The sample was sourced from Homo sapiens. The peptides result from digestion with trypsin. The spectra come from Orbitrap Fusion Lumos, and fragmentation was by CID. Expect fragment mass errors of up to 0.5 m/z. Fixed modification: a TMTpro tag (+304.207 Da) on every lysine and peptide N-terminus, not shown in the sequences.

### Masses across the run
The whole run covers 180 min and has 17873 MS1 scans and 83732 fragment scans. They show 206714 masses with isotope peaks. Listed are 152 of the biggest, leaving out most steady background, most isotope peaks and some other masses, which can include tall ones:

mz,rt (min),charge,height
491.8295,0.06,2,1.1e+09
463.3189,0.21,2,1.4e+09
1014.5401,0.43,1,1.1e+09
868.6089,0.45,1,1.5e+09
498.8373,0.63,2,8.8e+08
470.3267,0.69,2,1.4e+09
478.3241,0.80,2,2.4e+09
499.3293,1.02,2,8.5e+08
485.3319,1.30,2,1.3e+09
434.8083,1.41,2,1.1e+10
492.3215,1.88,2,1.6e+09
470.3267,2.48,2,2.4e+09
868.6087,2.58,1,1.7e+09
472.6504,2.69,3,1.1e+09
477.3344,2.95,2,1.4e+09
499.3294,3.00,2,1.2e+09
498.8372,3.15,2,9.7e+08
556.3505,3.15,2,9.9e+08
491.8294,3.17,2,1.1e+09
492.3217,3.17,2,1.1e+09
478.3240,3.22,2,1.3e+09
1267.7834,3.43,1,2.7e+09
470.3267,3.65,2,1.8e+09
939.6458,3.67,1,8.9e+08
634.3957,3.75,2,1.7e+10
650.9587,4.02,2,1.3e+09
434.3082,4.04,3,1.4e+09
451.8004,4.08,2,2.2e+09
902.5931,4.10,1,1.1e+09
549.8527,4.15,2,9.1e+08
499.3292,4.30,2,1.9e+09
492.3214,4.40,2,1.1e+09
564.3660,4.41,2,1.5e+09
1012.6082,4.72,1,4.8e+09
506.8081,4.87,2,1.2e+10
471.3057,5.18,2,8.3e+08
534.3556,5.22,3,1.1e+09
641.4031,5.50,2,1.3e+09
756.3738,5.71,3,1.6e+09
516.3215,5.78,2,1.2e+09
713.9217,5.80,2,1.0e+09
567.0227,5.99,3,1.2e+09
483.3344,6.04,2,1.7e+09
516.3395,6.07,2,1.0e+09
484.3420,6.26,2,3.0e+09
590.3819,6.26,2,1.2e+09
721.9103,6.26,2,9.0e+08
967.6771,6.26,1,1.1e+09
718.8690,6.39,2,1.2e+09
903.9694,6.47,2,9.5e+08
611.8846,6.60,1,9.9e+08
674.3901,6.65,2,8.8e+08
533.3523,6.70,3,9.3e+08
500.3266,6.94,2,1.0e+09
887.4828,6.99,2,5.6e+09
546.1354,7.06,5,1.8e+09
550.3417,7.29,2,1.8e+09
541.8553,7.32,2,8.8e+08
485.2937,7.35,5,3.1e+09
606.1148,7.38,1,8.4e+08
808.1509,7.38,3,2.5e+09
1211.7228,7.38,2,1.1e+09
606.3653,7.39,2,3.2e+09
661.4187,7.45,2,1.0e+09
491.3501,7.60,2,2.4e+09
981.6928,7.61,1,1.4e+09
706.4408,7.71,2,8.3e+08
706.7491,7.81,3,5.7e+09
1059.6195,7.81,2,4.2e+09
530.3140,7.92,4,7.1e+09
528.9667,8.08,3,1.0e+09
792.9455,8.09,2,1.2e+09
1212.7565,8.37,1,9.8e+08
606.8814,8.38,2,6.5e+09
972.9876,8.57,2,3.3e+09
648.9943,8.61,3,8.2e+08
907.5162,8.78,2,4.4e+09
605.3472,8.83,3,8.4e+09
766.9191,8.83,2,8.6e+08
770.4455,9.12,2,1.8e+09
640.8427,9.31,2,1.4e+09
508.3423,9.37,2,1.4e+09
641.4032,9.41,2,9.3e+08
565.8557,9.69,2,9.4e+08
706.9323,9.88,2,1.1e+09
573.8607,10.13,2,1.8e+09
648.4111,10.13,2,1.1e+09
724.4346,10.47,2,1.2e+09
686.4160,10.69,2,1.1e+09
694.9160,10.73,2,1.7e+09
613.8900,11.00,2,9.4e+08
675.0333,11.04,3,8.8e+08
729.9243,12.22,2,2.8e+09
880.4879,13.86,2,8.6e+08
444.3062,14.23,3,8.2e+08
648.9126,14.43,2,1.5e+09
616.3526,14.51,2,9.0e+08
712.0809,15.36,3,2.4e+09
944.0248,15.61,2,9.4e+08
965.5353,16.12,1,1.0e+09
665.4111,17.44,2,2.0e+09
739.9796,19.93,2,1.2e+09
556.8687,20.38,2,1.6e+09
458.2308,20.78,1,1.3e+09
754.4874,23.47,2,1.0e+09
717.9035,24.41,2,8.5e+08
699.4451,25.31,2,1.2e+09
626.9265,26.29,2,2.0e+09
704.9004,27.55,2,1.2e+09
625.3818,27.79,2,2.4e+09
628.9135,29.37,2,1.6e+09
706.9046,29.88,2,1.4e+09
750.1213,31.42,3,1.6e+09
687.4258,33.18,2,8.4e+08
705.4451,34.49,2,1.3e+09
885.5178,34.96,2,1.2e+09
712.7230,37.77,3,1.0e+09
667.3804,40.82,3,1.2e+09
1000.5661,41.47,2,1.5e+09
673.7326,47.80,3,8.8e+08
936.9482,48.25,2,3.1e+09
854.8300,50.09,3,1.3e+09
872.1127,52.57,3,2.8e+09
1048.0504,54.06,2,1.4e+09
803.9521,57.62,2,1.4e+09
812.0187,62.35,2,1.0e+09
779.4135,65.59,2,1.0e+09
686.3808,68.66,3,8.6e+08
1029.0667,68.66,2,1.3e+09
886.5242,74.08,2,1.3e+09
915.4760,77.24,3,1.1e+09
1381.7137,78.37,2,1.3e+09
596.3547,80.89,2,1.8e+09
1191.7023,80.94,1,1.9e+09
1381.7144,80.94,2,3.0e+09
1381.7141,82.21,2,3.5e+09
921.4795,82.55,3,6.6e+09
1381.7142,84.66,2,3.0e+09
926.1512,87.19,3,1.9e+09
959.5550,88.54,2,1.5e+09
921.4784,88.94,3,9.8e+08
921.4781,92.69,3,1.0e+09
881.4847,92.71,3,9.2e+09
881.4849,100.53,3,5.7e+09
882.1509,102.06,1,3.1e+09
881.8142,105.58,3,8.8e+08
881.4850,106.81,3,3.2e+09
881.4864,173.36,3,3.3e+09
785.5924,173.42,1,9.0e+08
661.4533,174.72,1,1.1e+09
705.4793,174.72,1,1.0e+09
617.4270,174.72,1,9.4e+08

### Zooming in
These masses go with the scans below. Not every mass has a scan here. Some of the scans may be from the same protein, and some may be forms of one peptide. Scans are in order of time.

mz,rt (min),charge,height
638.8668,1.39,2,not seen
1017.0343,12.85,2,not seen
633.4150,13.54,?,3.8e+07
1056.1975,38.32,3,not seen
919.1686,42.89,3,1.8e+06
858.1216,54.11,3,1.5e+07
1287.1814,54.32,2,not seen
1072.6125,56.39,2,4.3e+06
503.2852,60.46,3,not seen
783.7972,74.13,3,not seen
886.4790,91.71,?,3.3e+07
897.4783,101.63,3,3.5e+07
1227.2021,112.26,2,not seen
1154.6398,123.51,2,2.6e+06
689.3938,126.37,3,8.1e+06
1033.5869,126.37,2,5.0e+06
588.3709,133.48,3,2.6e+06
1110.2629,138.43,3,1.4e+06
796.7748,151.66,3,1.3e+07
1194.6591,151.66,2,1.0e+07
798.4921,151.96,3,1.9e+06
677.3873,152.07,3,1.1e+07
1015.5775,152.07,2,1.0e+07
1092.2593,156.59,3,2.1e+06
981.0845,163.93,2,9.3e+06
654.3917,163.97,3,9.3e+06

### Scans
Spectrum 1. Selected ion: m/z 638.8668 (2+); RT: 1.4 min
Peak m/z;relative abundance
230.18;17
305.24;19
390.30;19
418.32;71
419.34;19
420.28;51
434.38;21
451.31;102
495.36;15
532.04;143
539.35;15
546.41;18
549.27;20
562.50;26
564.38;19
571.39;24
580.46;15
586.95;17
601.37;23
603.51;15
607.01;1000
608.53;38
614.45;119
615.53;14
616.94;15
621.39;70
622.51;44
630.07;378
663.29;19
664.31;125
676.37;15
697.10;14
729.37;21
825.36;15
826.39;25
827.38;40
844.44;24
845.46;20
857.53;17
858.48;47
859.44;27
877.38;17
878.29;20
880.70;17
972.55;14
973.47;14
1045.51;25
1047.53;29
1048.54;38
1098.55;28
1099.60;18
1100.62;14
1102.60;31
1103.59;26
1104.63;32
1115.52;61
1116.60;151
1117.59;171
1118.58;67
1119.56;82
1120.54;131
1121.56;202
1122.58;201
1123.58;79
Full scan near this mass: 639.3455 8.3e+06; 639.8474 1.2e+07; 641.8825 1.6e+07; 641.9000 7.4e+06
Top candidate: no confident match

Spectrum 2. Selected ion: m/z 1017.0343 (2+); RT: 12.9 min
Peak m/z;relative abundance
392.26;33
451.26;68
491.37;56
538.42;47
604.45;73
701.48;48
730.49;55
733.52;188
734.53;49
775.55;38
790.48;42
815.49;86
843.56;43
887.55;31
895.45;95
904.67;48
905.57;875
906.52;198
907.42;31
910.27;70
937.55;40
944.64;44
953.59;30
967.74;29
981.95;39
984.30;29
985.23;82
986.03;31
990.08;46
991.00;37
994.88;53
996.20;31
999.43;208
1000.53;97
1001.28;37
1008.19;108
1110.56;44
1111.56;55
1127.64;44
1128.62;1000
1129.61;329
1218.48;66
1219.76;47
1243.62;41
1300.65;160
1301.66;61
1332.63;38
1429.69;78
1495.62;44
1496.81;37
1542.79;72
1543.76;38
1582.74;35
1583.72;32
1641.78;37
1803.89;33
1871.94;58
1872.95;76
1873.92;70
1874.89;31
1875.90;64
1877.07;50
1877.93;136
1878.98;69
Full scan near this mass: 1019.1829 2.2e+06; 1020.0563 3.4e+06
Top candidate: SVLEGDPSENYSK
P(correct): 99%
Other possibilities: n/a
Source protein: DNA mismatch repair protein Msh6 (MSH6, P52701)
Fragment annotation:
- b1+, 392.26
- y1+, 451.26
- b2+, 491.37
- y2+, 538.42
- b3+, 604.45
- y3+, 701.48
- b4+, 733.52
- b4+ isotope, 734.53
- b5+, 790.48
- y4+, 815.49
- b6-H2O+, 887.55
- b6+, 905.57
- b6+ isotope, 906.52
- y5+, 944.64
- prec-H2O++, 1008.19
- y7-H2O+, 1110.56
- y7-NH3+, 1111.56
- y7+, 1128.62
- y7+ isotope, 1129.61
- y8+, 1243.62
- y9+, 1300.65
- y9+ isotope, 1301.66
- b10+, 1332.63
- y10+, 1429.69
- b11+, 1495.62
- b11+ isotope, 1496.81
- y11+, 1542.79
- y11+ isotope, 1543.76
- b12+, 1582.74
- b12+ isotope, 1583.72
- y12+, 1641.78

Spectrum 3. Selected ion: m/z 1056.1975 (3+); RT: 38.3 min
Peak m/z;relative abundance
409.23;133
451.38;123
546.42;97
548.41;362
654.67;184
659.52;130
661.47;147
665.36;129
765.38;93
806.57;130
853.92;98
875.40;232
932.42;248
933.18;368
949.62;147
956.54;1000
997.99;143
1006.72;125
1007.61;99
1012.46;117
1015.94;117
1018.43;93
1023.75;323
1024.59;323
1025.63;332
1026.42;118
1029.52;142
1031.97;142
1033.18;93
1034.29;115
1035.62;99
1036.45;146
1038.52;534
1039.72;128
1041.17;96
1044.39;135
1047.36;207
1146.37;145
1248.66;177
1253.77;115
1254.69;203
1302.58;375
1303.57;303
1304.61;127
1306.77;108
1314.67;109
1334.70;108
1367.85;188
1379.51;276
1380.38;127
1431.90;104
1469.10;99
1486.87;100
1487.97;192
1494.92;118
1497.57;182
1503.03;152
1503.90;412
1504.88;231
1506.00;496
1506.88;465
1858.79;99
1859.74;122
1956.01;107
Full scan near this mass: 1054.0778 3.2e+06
Top candidate: QLISEKPSQ[+0.9840]EDGNTTEEFDSFR
P(correct): 45%
Other possibilities: QLISEKPSQEDGN[+0.9840]TTEEFDSFR (25%); QLISEKPSQEDGNTTEEFDSFR as its M+1 isotope (5%)
Source protein: Guided entry of tail-anchored proteins factor CAMLG (CAMLG, P49069), if the peptide is right
Fragment annotation, taking the likeliest candidate:
- y3+, 409.23
- b2+, 546.42
- b6++, 654.67
- b3+, 659.52
- b5+ or b10++, 875.40
- b11++, 933.18
- y8-H2O+, 1012.46
- b13++, 1018.43
- y17++, 1146.37
- b17++, 1248.66
- y19++, 1254.69
- y11+, 1302.58
- y11+ isotope, 1303.57
- y21++, 1367.85
- b19++, 1379.51
- b21-H2O++, 1487.97

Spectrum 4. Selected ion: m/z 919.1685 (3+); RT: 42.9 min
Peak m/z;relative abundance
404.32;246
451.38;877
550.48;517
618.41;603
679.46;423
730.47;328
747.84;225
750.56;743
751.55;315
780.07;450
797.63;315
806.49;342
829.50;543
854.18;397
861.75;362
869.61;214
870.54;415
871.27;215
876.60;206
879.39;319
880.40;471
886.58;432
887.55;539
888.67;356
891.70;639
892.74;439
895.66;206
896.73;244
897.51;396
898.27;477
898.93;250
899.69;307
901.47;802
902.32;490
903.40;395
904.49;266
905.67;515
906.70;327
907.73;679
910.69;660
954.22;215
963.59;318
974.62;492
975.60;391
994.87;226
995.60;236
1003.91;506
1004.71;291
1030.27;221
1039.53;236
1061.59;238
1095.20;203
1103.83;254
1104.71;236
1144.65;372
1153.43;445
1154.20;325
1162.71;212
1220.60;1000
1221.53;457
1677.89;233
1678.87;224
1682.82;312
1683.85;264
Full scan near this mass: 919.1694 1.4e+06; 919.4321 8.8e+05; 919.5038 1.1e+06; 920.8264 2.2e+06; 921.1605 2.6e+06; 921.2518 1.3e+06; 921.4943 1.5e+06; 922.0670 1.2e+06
Top candidate: VVLGDSVSTGTTDQQGGVAEVK
P(correct): 90%
Other possibilities: n/a
Source protein: Guided entry of tail-anchored proteins factor CAMLG (CAMLG, P49069)
Fragment annotation:
- b1+, 404.32
- y1+, 451.38
- y2+, 550.48
- y3+, 679.46
- y4+, 750.56
- y4+ isotope, 751.55
- y13++, 797.63
- y15++, 891.70
- b17++, 954.22
- y7+, 963.59
- b7+, 974.62
- b7+ isotope, 975.60
- b18++, 1003.91
- b19-H2O++, 1030.27
- b19++, 1039.53
- b8+ or y19-H2O++, 1061.59
- b20++, 1103.83
- b21++, 1153.43
- b9+, 1162.71
- y14-NH3+, 1677.89
- y14-NH3+ isotope, 1678.87

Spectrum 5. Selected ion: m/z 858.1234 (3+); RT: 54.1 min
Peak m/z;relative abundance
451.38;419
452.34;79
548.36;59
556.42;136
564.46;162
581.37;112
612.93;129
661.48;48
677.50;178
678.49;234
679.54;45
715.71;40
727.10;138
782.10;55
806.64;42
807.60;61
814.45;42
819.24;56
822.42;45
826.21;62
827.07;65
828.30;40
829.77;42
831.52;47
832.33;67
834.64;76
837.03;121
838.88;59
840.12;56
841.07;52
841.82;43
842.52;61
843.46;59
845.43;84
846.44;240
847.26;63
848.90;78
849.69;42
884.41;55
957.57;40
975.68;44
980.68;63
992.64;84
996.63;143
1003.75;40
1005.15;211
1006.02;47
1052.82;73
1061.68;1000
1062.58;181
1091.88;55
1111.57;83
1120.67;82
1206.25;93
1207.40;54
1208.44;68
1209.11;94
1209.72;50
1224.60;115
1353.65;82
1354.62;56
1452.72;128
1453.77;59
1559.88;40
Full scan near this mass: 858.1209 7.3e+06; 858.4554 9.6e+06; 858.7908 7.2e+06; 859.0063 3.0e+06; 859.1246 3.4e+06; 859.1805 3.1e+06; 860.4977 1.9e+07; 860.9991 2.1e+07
Top candidate: FEPSSQMIEVQEGQNLK
P(correct): 99%
Other possibilities: n/a
Source protein: BOS complex subunit NOMO1 (NOMO1, Q15155) (or a close relative)
Fragment annotation:
- y1+, 451.38
- b7++, 556.42
- y2+, 564.46
- b2+, 581.37
- b8++, 612.93
- y3-NH3+, 661.48
- b9++, 677.50
- y3+, 678.49
- y3+ isotope, 679.54
- b10++, 727.10
- y4+, 806.64
- b12-H2O++, 846.44
- y6-NH3+, 975.68
- b6+, 980.68
- y6+, 992.64
- y15++, 996.63
- b15++, 1005.15
- b7+, 1111.57
- y7+, 1120.67
- b8+, 1224.60
- b9+, 1353.65
- b9+ isotope, 1354.62
- b10+, 1452.72
- b10+ isotope, 1453.77

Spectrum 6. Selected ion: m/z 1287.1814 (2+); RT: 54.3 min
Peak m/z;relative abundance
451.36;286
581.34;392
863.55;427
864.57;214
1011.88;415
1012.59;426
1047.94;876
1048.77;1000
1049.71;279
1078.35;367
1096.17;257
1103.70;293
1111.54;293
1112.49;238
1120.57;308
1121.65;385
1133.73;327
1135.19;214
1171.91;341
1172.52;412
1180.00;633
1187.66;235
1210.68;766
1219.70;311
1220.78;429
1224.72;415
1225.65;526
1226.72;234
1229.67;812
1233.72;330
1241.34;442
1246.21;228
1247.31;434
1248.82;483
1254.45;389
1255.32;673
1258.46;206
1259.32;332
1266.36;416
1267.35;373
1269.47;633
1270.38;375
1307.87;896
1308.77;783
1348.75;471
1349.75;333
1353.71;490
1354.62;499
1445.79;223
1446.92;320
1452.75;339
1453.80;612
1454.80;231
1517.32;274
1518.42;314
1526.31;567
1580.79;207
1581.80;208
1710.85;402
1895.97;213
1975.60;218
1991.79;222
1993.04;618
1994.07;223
Top candidate: FEPSSQMIEVQ[+0.9840]EGQNLK
P(correct): 30%
Other possibilities: FEPSSQMIEVQEGQNLK as its M+1 isotope (25%); FEPSSQ[+0.9840]MIEVQEGQNLK (25%); FEPSSQMIEVQEGQN[+0.9840]LK (5%)
The 1 Da shift has two readings: isotope or deamidation.
Source protein: BOS complex subunit NOMO1 (NOMO1, Q15155) (or a close relative)
Fragment annotation, taking the likeliest candidate:
- y1+, 451.36
- b2+, 581.34
- y5+, 863.55
- y5+ isotope, 864.57
- y7-H2O+, 1103.70
- b7+, 1111.54
- b7+ isotope, 1112.49
- y7+, 1121.65
- y8+, 1220.78
- b8+, 1224.72
- y9+, 1349.75
- b9+, 1353.71
- b9+ isotope, 1354.62
- y10-NH3+, 1445.79
- b10+, 1452.75
- b12+, 1710.85
- y14+ or b14+, 1895.97
- y15+, 1993.04
- y15+ isotope, 1994.07

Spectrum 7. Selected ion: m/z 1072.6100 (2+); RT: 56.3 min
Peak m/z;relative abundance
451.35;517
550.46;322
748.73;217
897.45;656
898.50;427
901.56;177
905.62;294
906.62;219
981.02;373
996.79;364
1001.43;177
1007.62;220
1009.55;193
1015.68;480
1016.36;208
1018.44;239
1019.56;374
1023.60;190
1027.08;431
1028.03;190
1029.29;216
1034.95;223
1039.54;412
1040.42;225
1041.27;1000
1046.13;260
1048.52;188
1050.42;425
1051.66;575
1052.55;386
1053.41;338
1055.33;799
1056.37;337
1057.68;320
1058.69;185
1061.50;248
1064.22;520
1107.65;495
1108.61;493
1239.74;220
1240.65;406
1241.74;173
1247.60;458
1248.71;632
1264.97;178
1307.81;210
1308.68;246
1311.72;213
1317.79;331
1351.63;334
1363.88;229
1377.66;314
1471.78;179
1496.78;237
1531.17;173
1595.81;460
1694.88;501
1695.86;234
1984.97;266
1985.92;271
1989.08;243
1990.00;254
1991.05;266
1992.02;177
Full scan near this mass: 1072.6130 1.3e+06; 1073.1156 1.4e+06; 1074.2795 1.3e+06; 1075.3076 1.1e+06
Top candidate: GTATFDGTAIANAVVK
P(correct): 90%
Other possibilities: n/a
Source protein: DNA mismatch repair protein Msh6 (MSH6, P52701)
Fragment annotation:
- y1+, 451.35
- y2+, 550.46
- b6+, 897.45
- b6+ isotope, 898.50
- y6+, 905.62
- y6+ isotope, 906.62
- y7-NH3+, 1001.43
- y7+, 1018.44
- b8+, 1055.33
- b8+ isotope, 1056.37
- b10+, 1239.74
- y10+, 1247.60

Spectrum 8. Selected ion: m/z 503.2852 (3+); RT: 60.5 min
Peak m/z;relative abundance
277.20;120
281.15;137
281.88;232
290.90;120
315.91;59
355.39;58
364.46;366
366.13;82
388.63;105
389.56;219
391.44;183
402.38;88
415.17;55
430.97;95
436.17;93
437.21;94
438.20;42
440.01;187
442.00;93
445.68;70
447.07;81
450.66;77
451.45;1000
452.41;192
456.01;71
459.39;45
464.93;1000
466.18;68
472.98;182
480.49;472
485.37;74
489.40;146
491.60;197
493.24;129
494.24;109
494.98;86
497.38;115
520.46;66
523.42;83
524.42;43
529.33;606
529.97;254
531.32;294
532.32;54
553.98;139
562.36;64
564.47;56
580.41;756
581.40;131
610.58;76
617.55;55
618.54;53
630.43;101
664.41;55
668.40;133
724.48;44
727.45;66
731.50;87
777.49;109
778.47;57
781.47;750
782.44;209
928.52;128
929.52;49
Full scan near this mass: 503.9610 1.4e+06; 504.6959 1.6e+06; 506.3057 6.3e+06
Top candidate: FPDLTVELNR
P(correct): 90%
Other possibilities: n/a
Source protein: DNA mismatch repair protein Msh6 (MSH6, P52701)
Fragment annotation:
- y5++, 315.91
- y6++, 366.13
- y3+, 402.38
- b5-H2O++, 430.97
- b5++, 440.01
- y8++, 480.49
- b6++, 489.40
- prec-H2O+++, 497.38
- y4+, 531.32
- y4+ isotope, 532.32
- b7++, 553.98
- b8++, 610.58
- y5+, 630.43
- b3+, 664.41
- y6+, 731.50
- b4+, 777.49
- b4+ isotope, 778.47

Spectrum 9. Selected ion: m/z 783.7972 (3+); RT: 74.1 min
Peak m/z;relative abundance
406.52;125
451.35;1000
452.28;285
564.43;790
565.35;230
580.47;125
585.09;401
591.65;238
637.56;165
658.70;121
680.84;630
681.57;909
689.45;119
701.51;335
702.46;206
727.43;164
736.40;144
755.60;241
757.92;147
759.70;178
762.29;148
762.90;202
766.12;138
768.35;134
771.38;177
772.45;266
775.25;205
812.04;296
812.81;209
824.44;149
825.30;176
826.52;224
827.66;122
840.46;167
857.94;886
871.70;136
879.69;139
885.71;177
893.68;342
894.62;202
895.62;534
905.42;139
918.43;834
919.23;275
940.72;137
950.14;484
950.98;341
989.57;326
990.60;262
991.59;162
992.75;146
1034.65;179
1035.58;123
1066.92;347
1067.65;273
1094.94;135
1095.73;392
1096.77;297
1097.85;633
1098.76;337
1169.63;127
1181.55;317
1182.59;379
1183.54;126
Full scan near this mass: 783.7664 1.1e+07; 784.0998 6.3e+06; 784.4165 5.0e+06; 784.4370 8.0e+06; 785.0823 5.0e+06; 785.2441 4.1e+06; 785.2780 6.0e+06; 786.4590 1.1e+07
Top candidate: TLVAHYPPVQVLFEK
P(correct): 99%
Other possibilities: n/a
Source protein: DNA mismatch repair protein Msh6 (MSH6, P52701)
Fragment annotation:
- y1+, 451.35
- y1+ isotope, 452.28
- y2+, 580.47
- y9++, 680.84
- b4+, 689.45
- y3+, 727.43
- b11++, 755.60
- y10++, 762.90
- b12++, 812.04
- b5+, 826.52
- b5+ isotope, 827.66
- y4+, 840.46
- b13++, 885.71
- b14++, 950.14
- b6+, 989.57
- b6+ isotope, 990.60
- y6+, 1067.65

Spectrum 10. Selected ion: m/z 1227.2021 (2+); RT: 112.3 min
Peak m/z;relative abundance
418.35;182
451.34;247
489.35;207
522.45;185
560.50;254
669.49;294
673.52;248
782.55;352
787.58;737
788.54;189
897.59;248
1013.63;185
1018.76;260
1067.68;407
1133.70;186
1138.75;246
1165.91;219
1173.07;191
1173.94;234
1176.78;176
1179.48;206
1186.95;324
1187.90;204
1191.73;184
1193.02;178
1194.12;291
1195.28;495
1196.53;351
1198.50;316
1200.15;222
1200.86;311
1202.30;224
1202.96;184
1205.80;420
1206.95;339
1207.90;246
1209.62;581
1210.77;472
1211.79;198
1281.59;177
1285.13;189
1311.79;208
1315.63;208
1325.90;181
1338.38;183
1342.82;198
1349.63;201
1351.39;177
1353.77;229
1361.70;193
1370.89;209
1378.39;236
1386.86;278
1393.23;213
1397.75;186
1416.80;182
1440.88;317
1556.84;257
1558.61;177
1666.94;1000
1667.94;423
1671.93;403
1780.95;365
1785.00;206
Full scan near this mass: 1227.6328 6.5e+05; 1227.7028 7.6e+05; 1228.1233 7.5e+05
Top candidate: LAALNPESNTAGLDIFAK
P(correct): 99%
Other possibilities: n/a
Source protein: Chloride intracellular channel protein 1 (CLIC1, O00299)
Fragment annotation:
- b1+, 418.35
- y1+, 451.34
- b2+, 489.35
- y2+, 522.45
- b3+, 560.50
- y3+, 669.49
- b4+, 673.52
- y4+, 782.55
- b5+, 787.58
- b5+ isotope, 788.54
- y5+, 897.59
- b7+, 1013.63
- y17++, 1018.76
- y7+, 1067.68
- y8+, 1138.75
- b10+, 1315.63
- y10+, 1353.77
- b11+, 1386.86
- y11+, 1440.88
- b13+, 1556.84
- y13+, 1666.94
- y13+ isotope, 1667.94
- b14+, 1671.93
- y14+, 1780.95
- b15+, 1785.00

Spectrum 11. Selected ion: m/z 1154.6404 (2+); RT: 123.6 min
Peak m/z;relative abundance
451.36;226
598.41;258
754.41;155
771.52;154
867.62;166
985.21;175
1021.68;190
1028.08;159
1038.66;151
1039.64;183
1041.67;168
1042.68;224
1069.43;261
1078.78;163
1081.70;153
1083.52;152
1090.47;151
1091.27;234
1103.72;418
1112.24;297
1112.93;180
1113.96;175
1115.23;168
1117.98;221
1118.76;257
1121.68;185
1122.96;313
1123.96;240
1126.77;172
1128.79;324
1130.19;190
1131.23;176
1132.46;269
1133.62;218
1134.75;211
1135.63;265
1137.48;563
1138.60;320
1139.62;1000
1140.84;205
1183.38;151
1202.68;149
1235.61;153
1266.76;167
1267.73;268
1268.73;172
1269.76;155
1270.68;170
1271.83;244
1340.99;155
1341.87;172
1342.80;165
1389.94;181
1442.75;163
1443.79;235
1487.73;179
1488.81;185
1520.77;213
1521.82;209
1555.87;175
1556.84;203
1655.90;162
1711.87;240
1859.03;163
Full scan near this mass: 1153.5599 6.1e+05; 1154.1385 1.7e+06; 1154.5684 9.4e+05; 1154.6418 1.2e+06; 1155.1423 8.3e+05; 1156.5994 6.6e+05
Top candidate: EGYVLTAVEGTIGDFK as its M+1 isotope
P(correct): 65%
Other possibilities: n/a
Source protein: BOS complex subunit NOMO1 (NOMO1, Q15155) (or a close relative), if the peptide is right
Fragment annotation:
- y1+, 451.36
- y2+, 598.41
- b7+, 1038.66
- y7+, 1041.67
- b8+, 1137.48
- b8+ isotope, 1138.60
- b9+, 1266.76
- y10+, 1340.99

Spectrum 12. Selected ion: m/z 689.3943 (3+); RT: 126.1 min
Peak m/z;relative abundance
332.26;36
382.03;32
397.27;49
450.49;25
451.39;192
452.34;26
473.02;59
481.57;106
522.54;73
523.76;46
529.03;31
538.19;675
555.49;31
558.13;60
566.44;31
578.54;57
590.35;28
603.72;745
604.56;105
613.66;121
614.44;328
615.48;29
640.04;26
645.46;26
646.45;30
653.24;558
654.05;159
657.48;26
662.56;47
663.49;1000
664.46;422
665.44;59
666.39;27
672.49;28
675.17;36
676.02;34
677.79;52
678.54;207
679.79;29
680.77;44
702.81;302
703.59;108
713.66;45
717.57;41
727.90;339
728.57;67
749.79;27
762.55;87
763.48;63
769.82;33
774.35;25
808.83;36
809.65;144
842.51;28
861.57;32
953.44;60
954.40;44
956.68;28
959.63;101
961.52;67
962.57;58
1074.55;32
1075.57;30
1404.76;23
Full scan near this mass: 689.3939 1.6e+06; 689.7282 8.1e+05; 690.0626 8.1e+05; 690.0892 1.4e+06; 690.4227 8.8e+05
Top candidate: LDAIEDLMVVPDK
P(correct): 99%
Other possibilities: n/a
Source protein: DNA mismatch repair protein Msh6 (MSH6, P52701)
Fragment annotation:
- y3++, 332.26
- y1+, 451.39
- y1+ isotope, 452.34
- b6++, 481.57
- b7++, 538.19
- y2+, 566.44
- b8++, 603.72
- y3-H2O+, 645.46
- y3-NH3+, 646.45
- b9++, 653.24
- y3+, 663.49
- y3+ isotope, 664.46
- b10++, 702.81
- b4+, 717.57
- y4+, 762.55
- y5+, 861.57
- b6+, 961.52

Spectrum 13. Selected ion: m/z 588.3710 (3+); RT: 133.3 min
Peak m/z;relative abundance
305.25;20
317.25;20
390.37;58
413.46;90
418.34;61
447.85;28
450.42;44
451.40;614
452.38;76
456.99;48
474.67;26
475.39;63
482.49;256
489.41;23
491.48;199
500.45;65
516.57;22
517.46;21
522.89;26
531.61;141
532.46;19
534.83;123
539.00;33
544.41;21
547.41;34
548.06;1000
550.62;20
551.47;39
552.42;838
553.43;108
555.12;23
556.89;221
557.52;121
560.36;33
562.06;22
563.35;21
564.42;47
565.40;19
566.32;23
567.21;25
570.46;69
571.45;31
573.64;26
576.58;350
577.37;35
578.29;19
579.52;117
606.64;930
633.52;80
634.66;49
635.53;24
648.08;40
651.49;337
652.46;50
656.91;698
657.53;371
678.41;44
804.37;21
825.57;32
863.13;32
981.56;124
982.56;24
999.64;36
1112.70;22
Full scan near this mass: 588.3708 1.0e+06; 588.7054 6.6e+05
Top candidate: FLLFSSLVTK
P(correct): 99%
Other possibilities: n/a
Source protein: BOS complex subunit NOMO1 (NOMO1, Q15155) (or a close relative)
Fragment annotation:
- b4++, 413.46
- y1+, 451.40
- b5++, 456.99
- b6-H2O++, 491.48
- b6++, 500.45
- b2-H2O+, 547.41
- b7-H2O++, 548.06
- y2+, 552.42
- y2+ isotope, 553.43
- b7++, 556.89
- b8++, 606.64
- y3-H2O+, 633.52
- y3+, 651.49
- y3+ isotope, 652.46
- b9++ or y9++, 656.91
- b3+, 678.41
- b4+, 825.57
- b6-H2O+, 981.56
- b6-H2O+ isotope, 982.56
- b6+, 999.64
- b7+, 1112.70

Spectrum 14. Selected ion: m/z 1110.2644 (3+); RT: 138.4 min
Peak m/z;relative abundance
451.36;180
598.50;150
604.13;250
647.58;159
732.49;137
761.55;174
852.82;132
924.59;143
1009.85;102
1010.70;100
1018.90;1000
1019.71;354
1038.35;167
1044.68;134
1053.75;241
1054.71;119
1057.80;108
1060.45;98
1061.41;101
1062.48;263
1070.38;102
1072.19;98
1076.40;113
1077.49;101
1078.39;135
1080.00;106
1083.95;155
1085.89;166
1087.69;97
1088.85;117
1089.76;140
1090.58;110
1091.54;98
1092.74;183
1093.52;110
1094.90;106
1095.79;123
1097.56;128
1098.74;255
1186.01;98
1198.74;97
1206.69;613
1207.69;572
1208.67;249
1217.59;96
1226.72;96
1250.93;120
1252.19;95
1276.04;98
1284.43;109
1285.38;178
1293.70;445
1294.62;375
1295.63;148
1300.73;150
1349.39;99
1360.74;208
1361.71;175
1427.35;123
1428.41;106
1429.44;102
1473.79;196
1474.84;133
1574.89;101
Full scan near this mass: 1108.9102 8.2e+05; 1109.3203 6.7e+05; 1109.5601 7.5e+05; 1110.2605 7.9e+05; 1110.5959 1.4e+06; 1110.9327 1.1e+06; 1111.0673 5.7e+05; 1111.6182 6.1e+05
Top candidate: SNLLTQDNGILTFSNLSPGQYYFK
P(correct): 99%
Other possibilities: n/a
Source protein: BOS complex subunit NOMO1 (NOMO1, Q15155) (or a close relative)
Fragment annotation:
- y1+, 451.36
- y2+, 598.50
- y8++, 647.58
- b4+, 732.49
- y3+, 761.55
- y4+, 924.59
- b16++, 1018.90
- y16++, 1070.38
- y7+, 1206.69
- y7+ isotope, 1207.69
- y8+, 1293.70
- y8+ isotope, 1294.62
- b10+, 1360.74
- b10+ isotope, 1361.71
- b11+, 1473.79
- b11+ isotope, 1474.84
- b12+, 1574.89

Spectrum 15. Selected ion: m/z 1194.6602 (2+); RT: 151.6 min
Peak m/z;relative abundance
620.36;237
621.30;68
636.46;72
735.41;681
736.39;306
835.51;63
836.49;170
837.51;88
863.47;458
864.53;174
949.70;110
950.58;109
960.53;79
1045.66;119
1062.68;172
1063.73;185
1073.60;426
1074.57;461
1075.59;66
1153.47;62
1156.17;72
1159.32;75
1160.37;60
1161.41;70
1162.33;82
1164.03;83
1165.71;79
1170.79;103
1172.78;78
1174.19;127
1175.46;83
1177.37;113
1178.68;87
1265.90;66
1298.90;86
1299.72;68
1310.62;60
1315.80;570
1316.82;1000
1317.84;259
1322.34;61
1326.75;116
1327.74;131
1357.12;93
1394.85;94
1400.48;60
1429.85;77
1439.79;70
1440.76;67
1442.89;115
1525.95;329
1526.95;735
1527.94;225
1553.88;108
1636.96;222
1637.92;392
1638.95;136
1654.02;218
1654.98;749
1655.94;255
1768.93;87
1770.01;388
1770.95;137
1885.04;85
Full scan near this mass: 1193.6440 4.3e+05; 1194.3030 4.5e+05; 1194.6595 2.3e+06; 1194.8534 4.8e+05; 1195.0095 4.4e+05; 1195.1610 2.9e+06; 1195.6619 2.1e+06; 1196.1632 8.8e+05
Top candidate: AEDDQPLPGVLLSLSGGLFR
P(correct): 99%
Other possibilities: n/a
Source protein: BOS complex subunit NOMO1 (NOMO1, Q15155) (or a close relative)
Fragment annotation:
- b3+, 620.36
- b3+ isotope, 621.30
- y6+, 636.46
- b4+, 735.41
- b4+ isotope, 736.39
- a5+, 835.51
- y8+, 836.49
- y8+ isotope, 837.51
- b5+, 863.47
- b5+ isotope, 864.53
- y9+, 949.70
- b6+, 960.53
- y10-NH3+ or a7+, 1045.66
- y10+, 1062.68
- b7+, 1073.60
- b8-NH3+, 1153.47
- b8+, 1170.79
- y13+, 1315.80
- b10+, 1326.75
- b11+, 1439.79
- b11+ isotope, 1440.76
- y15+, 1525.95
- y16-NH3+, 1636.96
- y16+, 1654.02
- y17+, 1768.93

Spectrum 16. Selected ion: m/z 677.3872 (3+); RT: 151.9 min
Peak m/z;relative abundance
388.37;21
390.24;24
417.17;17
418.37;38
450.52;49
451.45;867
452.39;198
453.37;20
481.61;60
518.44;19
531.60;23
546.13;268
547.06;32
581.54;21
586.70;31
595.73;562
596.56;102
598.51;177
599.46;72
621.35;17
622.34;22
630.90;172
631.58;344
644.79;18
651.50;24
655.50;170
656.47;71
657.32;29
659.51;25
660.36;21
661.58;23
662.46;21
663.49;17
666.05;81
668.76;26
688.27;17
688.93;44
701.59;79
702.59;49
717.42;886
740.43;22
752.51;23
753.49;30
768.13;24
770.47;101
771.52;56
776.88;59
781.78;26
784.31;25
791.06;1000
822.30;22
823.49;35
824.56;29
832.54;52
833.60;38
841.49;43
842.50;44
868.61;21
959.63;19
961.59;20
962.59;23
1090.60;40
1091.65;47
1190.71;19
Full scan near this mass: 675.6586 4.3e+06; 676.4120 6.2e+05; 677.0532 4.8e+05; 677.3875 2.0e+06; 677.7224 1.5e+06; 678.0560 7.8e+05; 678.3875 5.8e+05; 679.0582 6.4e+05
Top candidate: IIGIMEEVADGFK
P(correct): 99%
Other possibilities: n/a
Source protein: DNA mismatch repair protein Msh6 (MSH6, P52701)
Fragment annotation:
- b1+, 418.37
- y1+, 451.45
- y1+ isotope, 452.39
- b2+, 531.60
- b7++, 546.13
- b8++, 595.73
- y2+, 598.51
- y2+ isotope, 599.46
- b9++, 630.90
- y3+, 655.50
- y3+ isotope, 656.47
- b4+, 701.59
- y4-H2O+, 752.51
- y4-NH3+, 753.49
- y4+, 770.47
- y4+ isotope, 771.52
- b5+, 832.54
- y5+, 841.49
- b6+, 961.59
- b7+, 1090.60

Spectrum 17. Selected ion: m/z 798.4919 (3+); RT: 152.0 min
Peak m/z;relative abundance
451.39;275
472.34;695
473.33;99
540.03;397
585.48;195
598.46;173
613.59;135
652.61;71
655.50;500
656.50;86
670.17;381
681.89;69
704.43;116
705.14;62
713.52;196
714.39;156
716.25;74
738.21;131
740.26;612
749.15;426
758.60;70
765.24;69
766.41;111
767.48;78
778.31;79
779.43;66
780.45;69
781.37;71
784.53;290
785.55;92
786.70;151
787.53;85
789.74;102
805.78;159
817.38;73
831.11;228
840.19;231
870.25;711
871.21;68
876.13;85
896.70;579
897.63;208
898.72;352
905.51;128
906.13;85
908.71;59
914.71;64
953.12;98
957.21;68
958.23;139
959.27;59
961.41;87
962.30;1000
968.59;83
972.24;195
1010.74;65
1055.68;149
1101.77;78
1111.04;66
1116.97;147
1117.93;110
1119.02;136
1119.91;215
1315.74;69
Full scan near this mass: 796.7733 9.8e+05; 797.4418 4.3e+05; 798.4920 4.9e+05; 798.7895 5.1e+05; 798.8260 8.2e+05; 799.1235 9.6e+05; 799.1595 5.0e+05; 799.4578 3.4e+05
Top candidate: KIIDFLSALEGFK
P(correct): 99%
Other possibilities: n/a
Source protein: DNA mismatch repair protein Msh6 (MSH6, P52701)
Fragment annotation:
- y1+, 451.39
- b4++, 540.03
- y2+, 598.46
- b5++, 613.59
- y3+, 655.50
- y3+ isotope, 656.50
- b6++, 670.17
- b7++, 713.52
- y10++, 716.25
- b8-H2O++, 740.26
- b8++, 749.15
- y4-H2O+, 766.41
- y4+, 784.53
- y4+ isotope, 785.55
- b9++, 805.78
- b10++, 870.25
- y5+, 897.63
- b11++, 898.72
- y6+, 968.59
- b12++, 972.24
- y7+, 1055.68
- y9+, 1315.74

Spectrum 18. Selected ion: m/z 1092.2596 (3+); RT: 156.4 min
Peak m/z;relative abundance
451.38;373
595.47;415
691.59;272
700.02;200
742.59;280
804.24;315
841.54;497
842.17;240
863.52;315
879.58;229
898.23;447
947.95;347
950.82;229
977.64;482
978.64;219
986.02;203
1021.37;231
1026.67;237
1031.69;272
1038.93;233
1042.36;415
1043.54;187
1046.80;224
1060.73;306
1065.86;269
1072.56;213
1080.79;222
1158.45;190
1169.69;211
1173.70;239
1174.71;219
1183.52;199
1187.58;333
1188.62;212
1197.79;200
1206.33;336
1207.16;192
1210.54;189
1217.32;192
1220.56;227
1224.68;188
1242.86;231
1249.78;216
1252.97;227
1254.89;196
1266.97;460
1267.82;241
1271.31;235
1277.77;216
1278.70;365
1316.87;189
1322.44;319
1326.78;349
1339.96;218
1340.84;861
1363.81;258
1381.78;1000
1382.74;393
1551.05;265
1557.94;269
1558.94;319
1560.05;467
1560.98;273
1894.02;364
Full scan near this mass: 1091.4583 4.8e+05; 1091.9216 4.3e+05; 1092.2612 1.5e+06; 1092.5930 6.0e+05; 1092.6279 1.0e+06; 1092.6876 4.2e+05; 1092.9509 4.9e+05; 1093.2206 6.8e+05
Top candidate: SENLDNPIQTVSLGQSLFFHFPPLLR as its M+1 isotope
P(correct): 80%
Other possibilities: n/a
Source protein: BOS complex subunit NOMO1 (NOMO1, Q15155) (or a close relative), if the peptide is right
Fragment annotation:
- y5+, 595.47
- y6+, 742.59
- b5+, 863.52
- y7+, 879.58
- b6+, 977.64
- b6+ isotope, 978.64
- y8+, 1026.67
- b17-H2O++, 1042.36
- b8-H2O+, 1169.69
- y9+, 1173.70
- y9+ isotope, 1174.71
- b8+, 1187.58
- b8+ isotope, 1188.62
- y21++, 1206.33
- y22-H2O++, 1254.89
- b20++, 1266.97
- y13+, 1558.94

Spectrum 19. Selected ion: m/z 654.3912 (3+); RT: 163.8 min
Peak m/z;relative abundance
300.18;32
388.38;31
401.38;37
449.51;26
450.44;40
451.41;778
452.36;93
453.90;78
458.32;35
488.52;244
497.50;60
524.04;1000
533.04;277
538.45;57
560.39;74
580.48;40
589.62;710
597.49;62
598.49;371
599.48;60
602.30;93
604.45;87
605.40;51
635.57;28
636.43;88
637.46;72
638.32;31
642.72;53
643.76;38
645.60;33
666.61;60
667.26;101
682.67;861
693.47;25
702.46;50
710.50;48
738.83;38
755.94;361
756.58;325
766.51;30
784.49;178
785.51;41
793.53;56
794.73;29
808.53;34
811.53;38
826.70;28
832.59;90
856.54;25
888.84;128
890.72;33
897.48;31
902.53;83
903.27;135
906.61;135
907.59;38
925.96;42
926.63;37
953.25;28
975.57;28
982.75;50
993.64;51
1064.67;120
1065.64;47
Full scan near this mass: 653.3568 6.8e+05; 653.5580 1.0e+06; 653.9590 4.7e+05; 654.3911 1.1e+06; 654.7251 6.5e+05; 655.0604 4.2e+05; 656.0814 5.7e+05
Compared with scan 17, this peptide measures about 432.30 Da lighter. The peaks in common include scan 17's y1+, y2+, y4+ and y5+. Moved by the same mass, divided by the ion's charge: that scan's b8++ to 533.04 (b7++ here), b9++ to 589.62 (b8++ here), b11++ to 682.67 (b10++ here), b12++ to 755.94 (b11++ here).
Top candidate: IIDFLSALEGFK
P(correct): 99%
Other possibilities: n/a
Source protein: DNA mismatch repair protein Msh6 (MSH6, P52701)
Fragment annotation:
- y1+, 451.41
- y1+ isotope, 452.36
- b6-H2O++, 488.52
- b7-H2O++, 524.04
- b7++, 533.04
- b8++, 589.62
- y2+, 598.49
- y2+ isotope, 599.48
- b10++, 682.67
- b11++, 755.94
- y4-H2O+, 766.51
- y4+, 784.49
- y4+ isotope, 785.51
- b4+, 793.53
- b4+ isotope, 794.73
- y5+, 897.48
- b5+, 906.61
- b5+ isotope, 907.59
- b6-H2O+, 975.57
- b6+, 993.64
- b7+, 1064.67
- b7+ isotope, 1065.64

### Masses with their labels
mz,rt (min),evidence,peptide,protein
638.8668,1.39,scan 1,unknown,-
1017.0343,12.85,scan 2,SVLEGDPSENYSK,MSH6
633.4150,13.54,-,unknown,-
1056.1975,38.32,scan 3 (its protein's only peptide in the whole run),QLISEKPSQ[+0.9840]EDGNTTEEFDSFR (only a guess),"CAMLG, if the peptide is right (rests on one peptide)"
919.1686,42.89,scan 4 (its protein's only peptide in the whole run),VVLGDSVSTGTTDQQGGVAEVK,CAMLG (rests on one peptide)
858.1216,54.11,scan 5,FEPSSQMIEVQEGQNLK,NOMO1 (or a close relative)
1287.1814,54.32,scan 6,FEPSSQMIEVQ[+0.9840]EGQNLK (uncertain),NOMO1 (or a close relative)
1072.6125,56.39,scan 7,GTATFDGTAIANAVVK,MSH6
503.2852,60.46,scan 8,FPDLTVELNR,MSH6
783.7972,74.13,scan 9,TLVAHYPPVQVLFEK,MSH6
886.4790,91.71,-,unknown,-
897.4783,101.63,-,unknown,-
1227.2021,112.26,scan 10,LAALNPESNTAGLDIFAK,CLIC1
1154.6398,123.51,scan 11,EGYVLTAVEGTIGDFK as its M+1 isotope (uncertain),"NOMO1 (or a close relative), if the peptide is right"
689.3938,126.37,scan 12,LDAIEDLMVVPDK,MSH6
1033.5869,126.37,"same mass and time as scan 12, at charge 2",LDAIEDLMVVPDK,MSH6
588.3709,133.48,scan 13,FLLFSSLVTK,NOMO1 (or a close relative)
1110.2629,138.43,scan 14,SNLLTQDNGILTFSNLSPGQYYFK,NOMO1 (or a close relative)
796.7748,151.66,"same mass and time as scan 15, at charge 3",AEDDQPLPGVLLSLSGGLFR,NOMO1 (or a close relative)
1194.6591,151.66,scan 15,AEDDQPLPGVLLSLSGGLFR,NOMO1 (or a close relative)
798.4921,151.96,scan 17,KIIDFLSALEGFK,MSH6
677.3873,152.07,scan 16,IIGIMEEVADGFK,MSH6
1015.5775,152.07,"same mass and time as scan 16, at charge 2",IIGIMEEVADGFK,MSH6
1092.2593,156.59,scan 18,SENLDNPIQTVSLGQSLFFHFPPLLR as its M+1 isotope (uncertain),"NOMO1 (or a close relative), if the peptide is right"
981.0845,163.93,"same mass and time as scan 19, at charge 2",IIDFLSALEGFK,MSH6
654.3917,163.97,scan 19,IIDFLSALEGFK,MSH6

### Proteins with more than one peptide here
- Scans 2, 7, 8, 9, 12, 16, 17 and 19: 8 peptides of DNA mismatch repair protein Msh6 (MSH6, P52701). These scans cover residues 525-537, 584-598, 792-804, 854-866, 871-883, 902-911 and 1218-1233 of its 1360 residues.
- Scans 5, 6, 13, 14 and 15: 4 peptides of BOS complex subunit NOMO1 (NOMO1, Q15155). These scans cover residues 235-244, 884-927 and 935-951 of its 1222 residues. Each could also come from a close relative. Scans 11 and 18 may belong here too.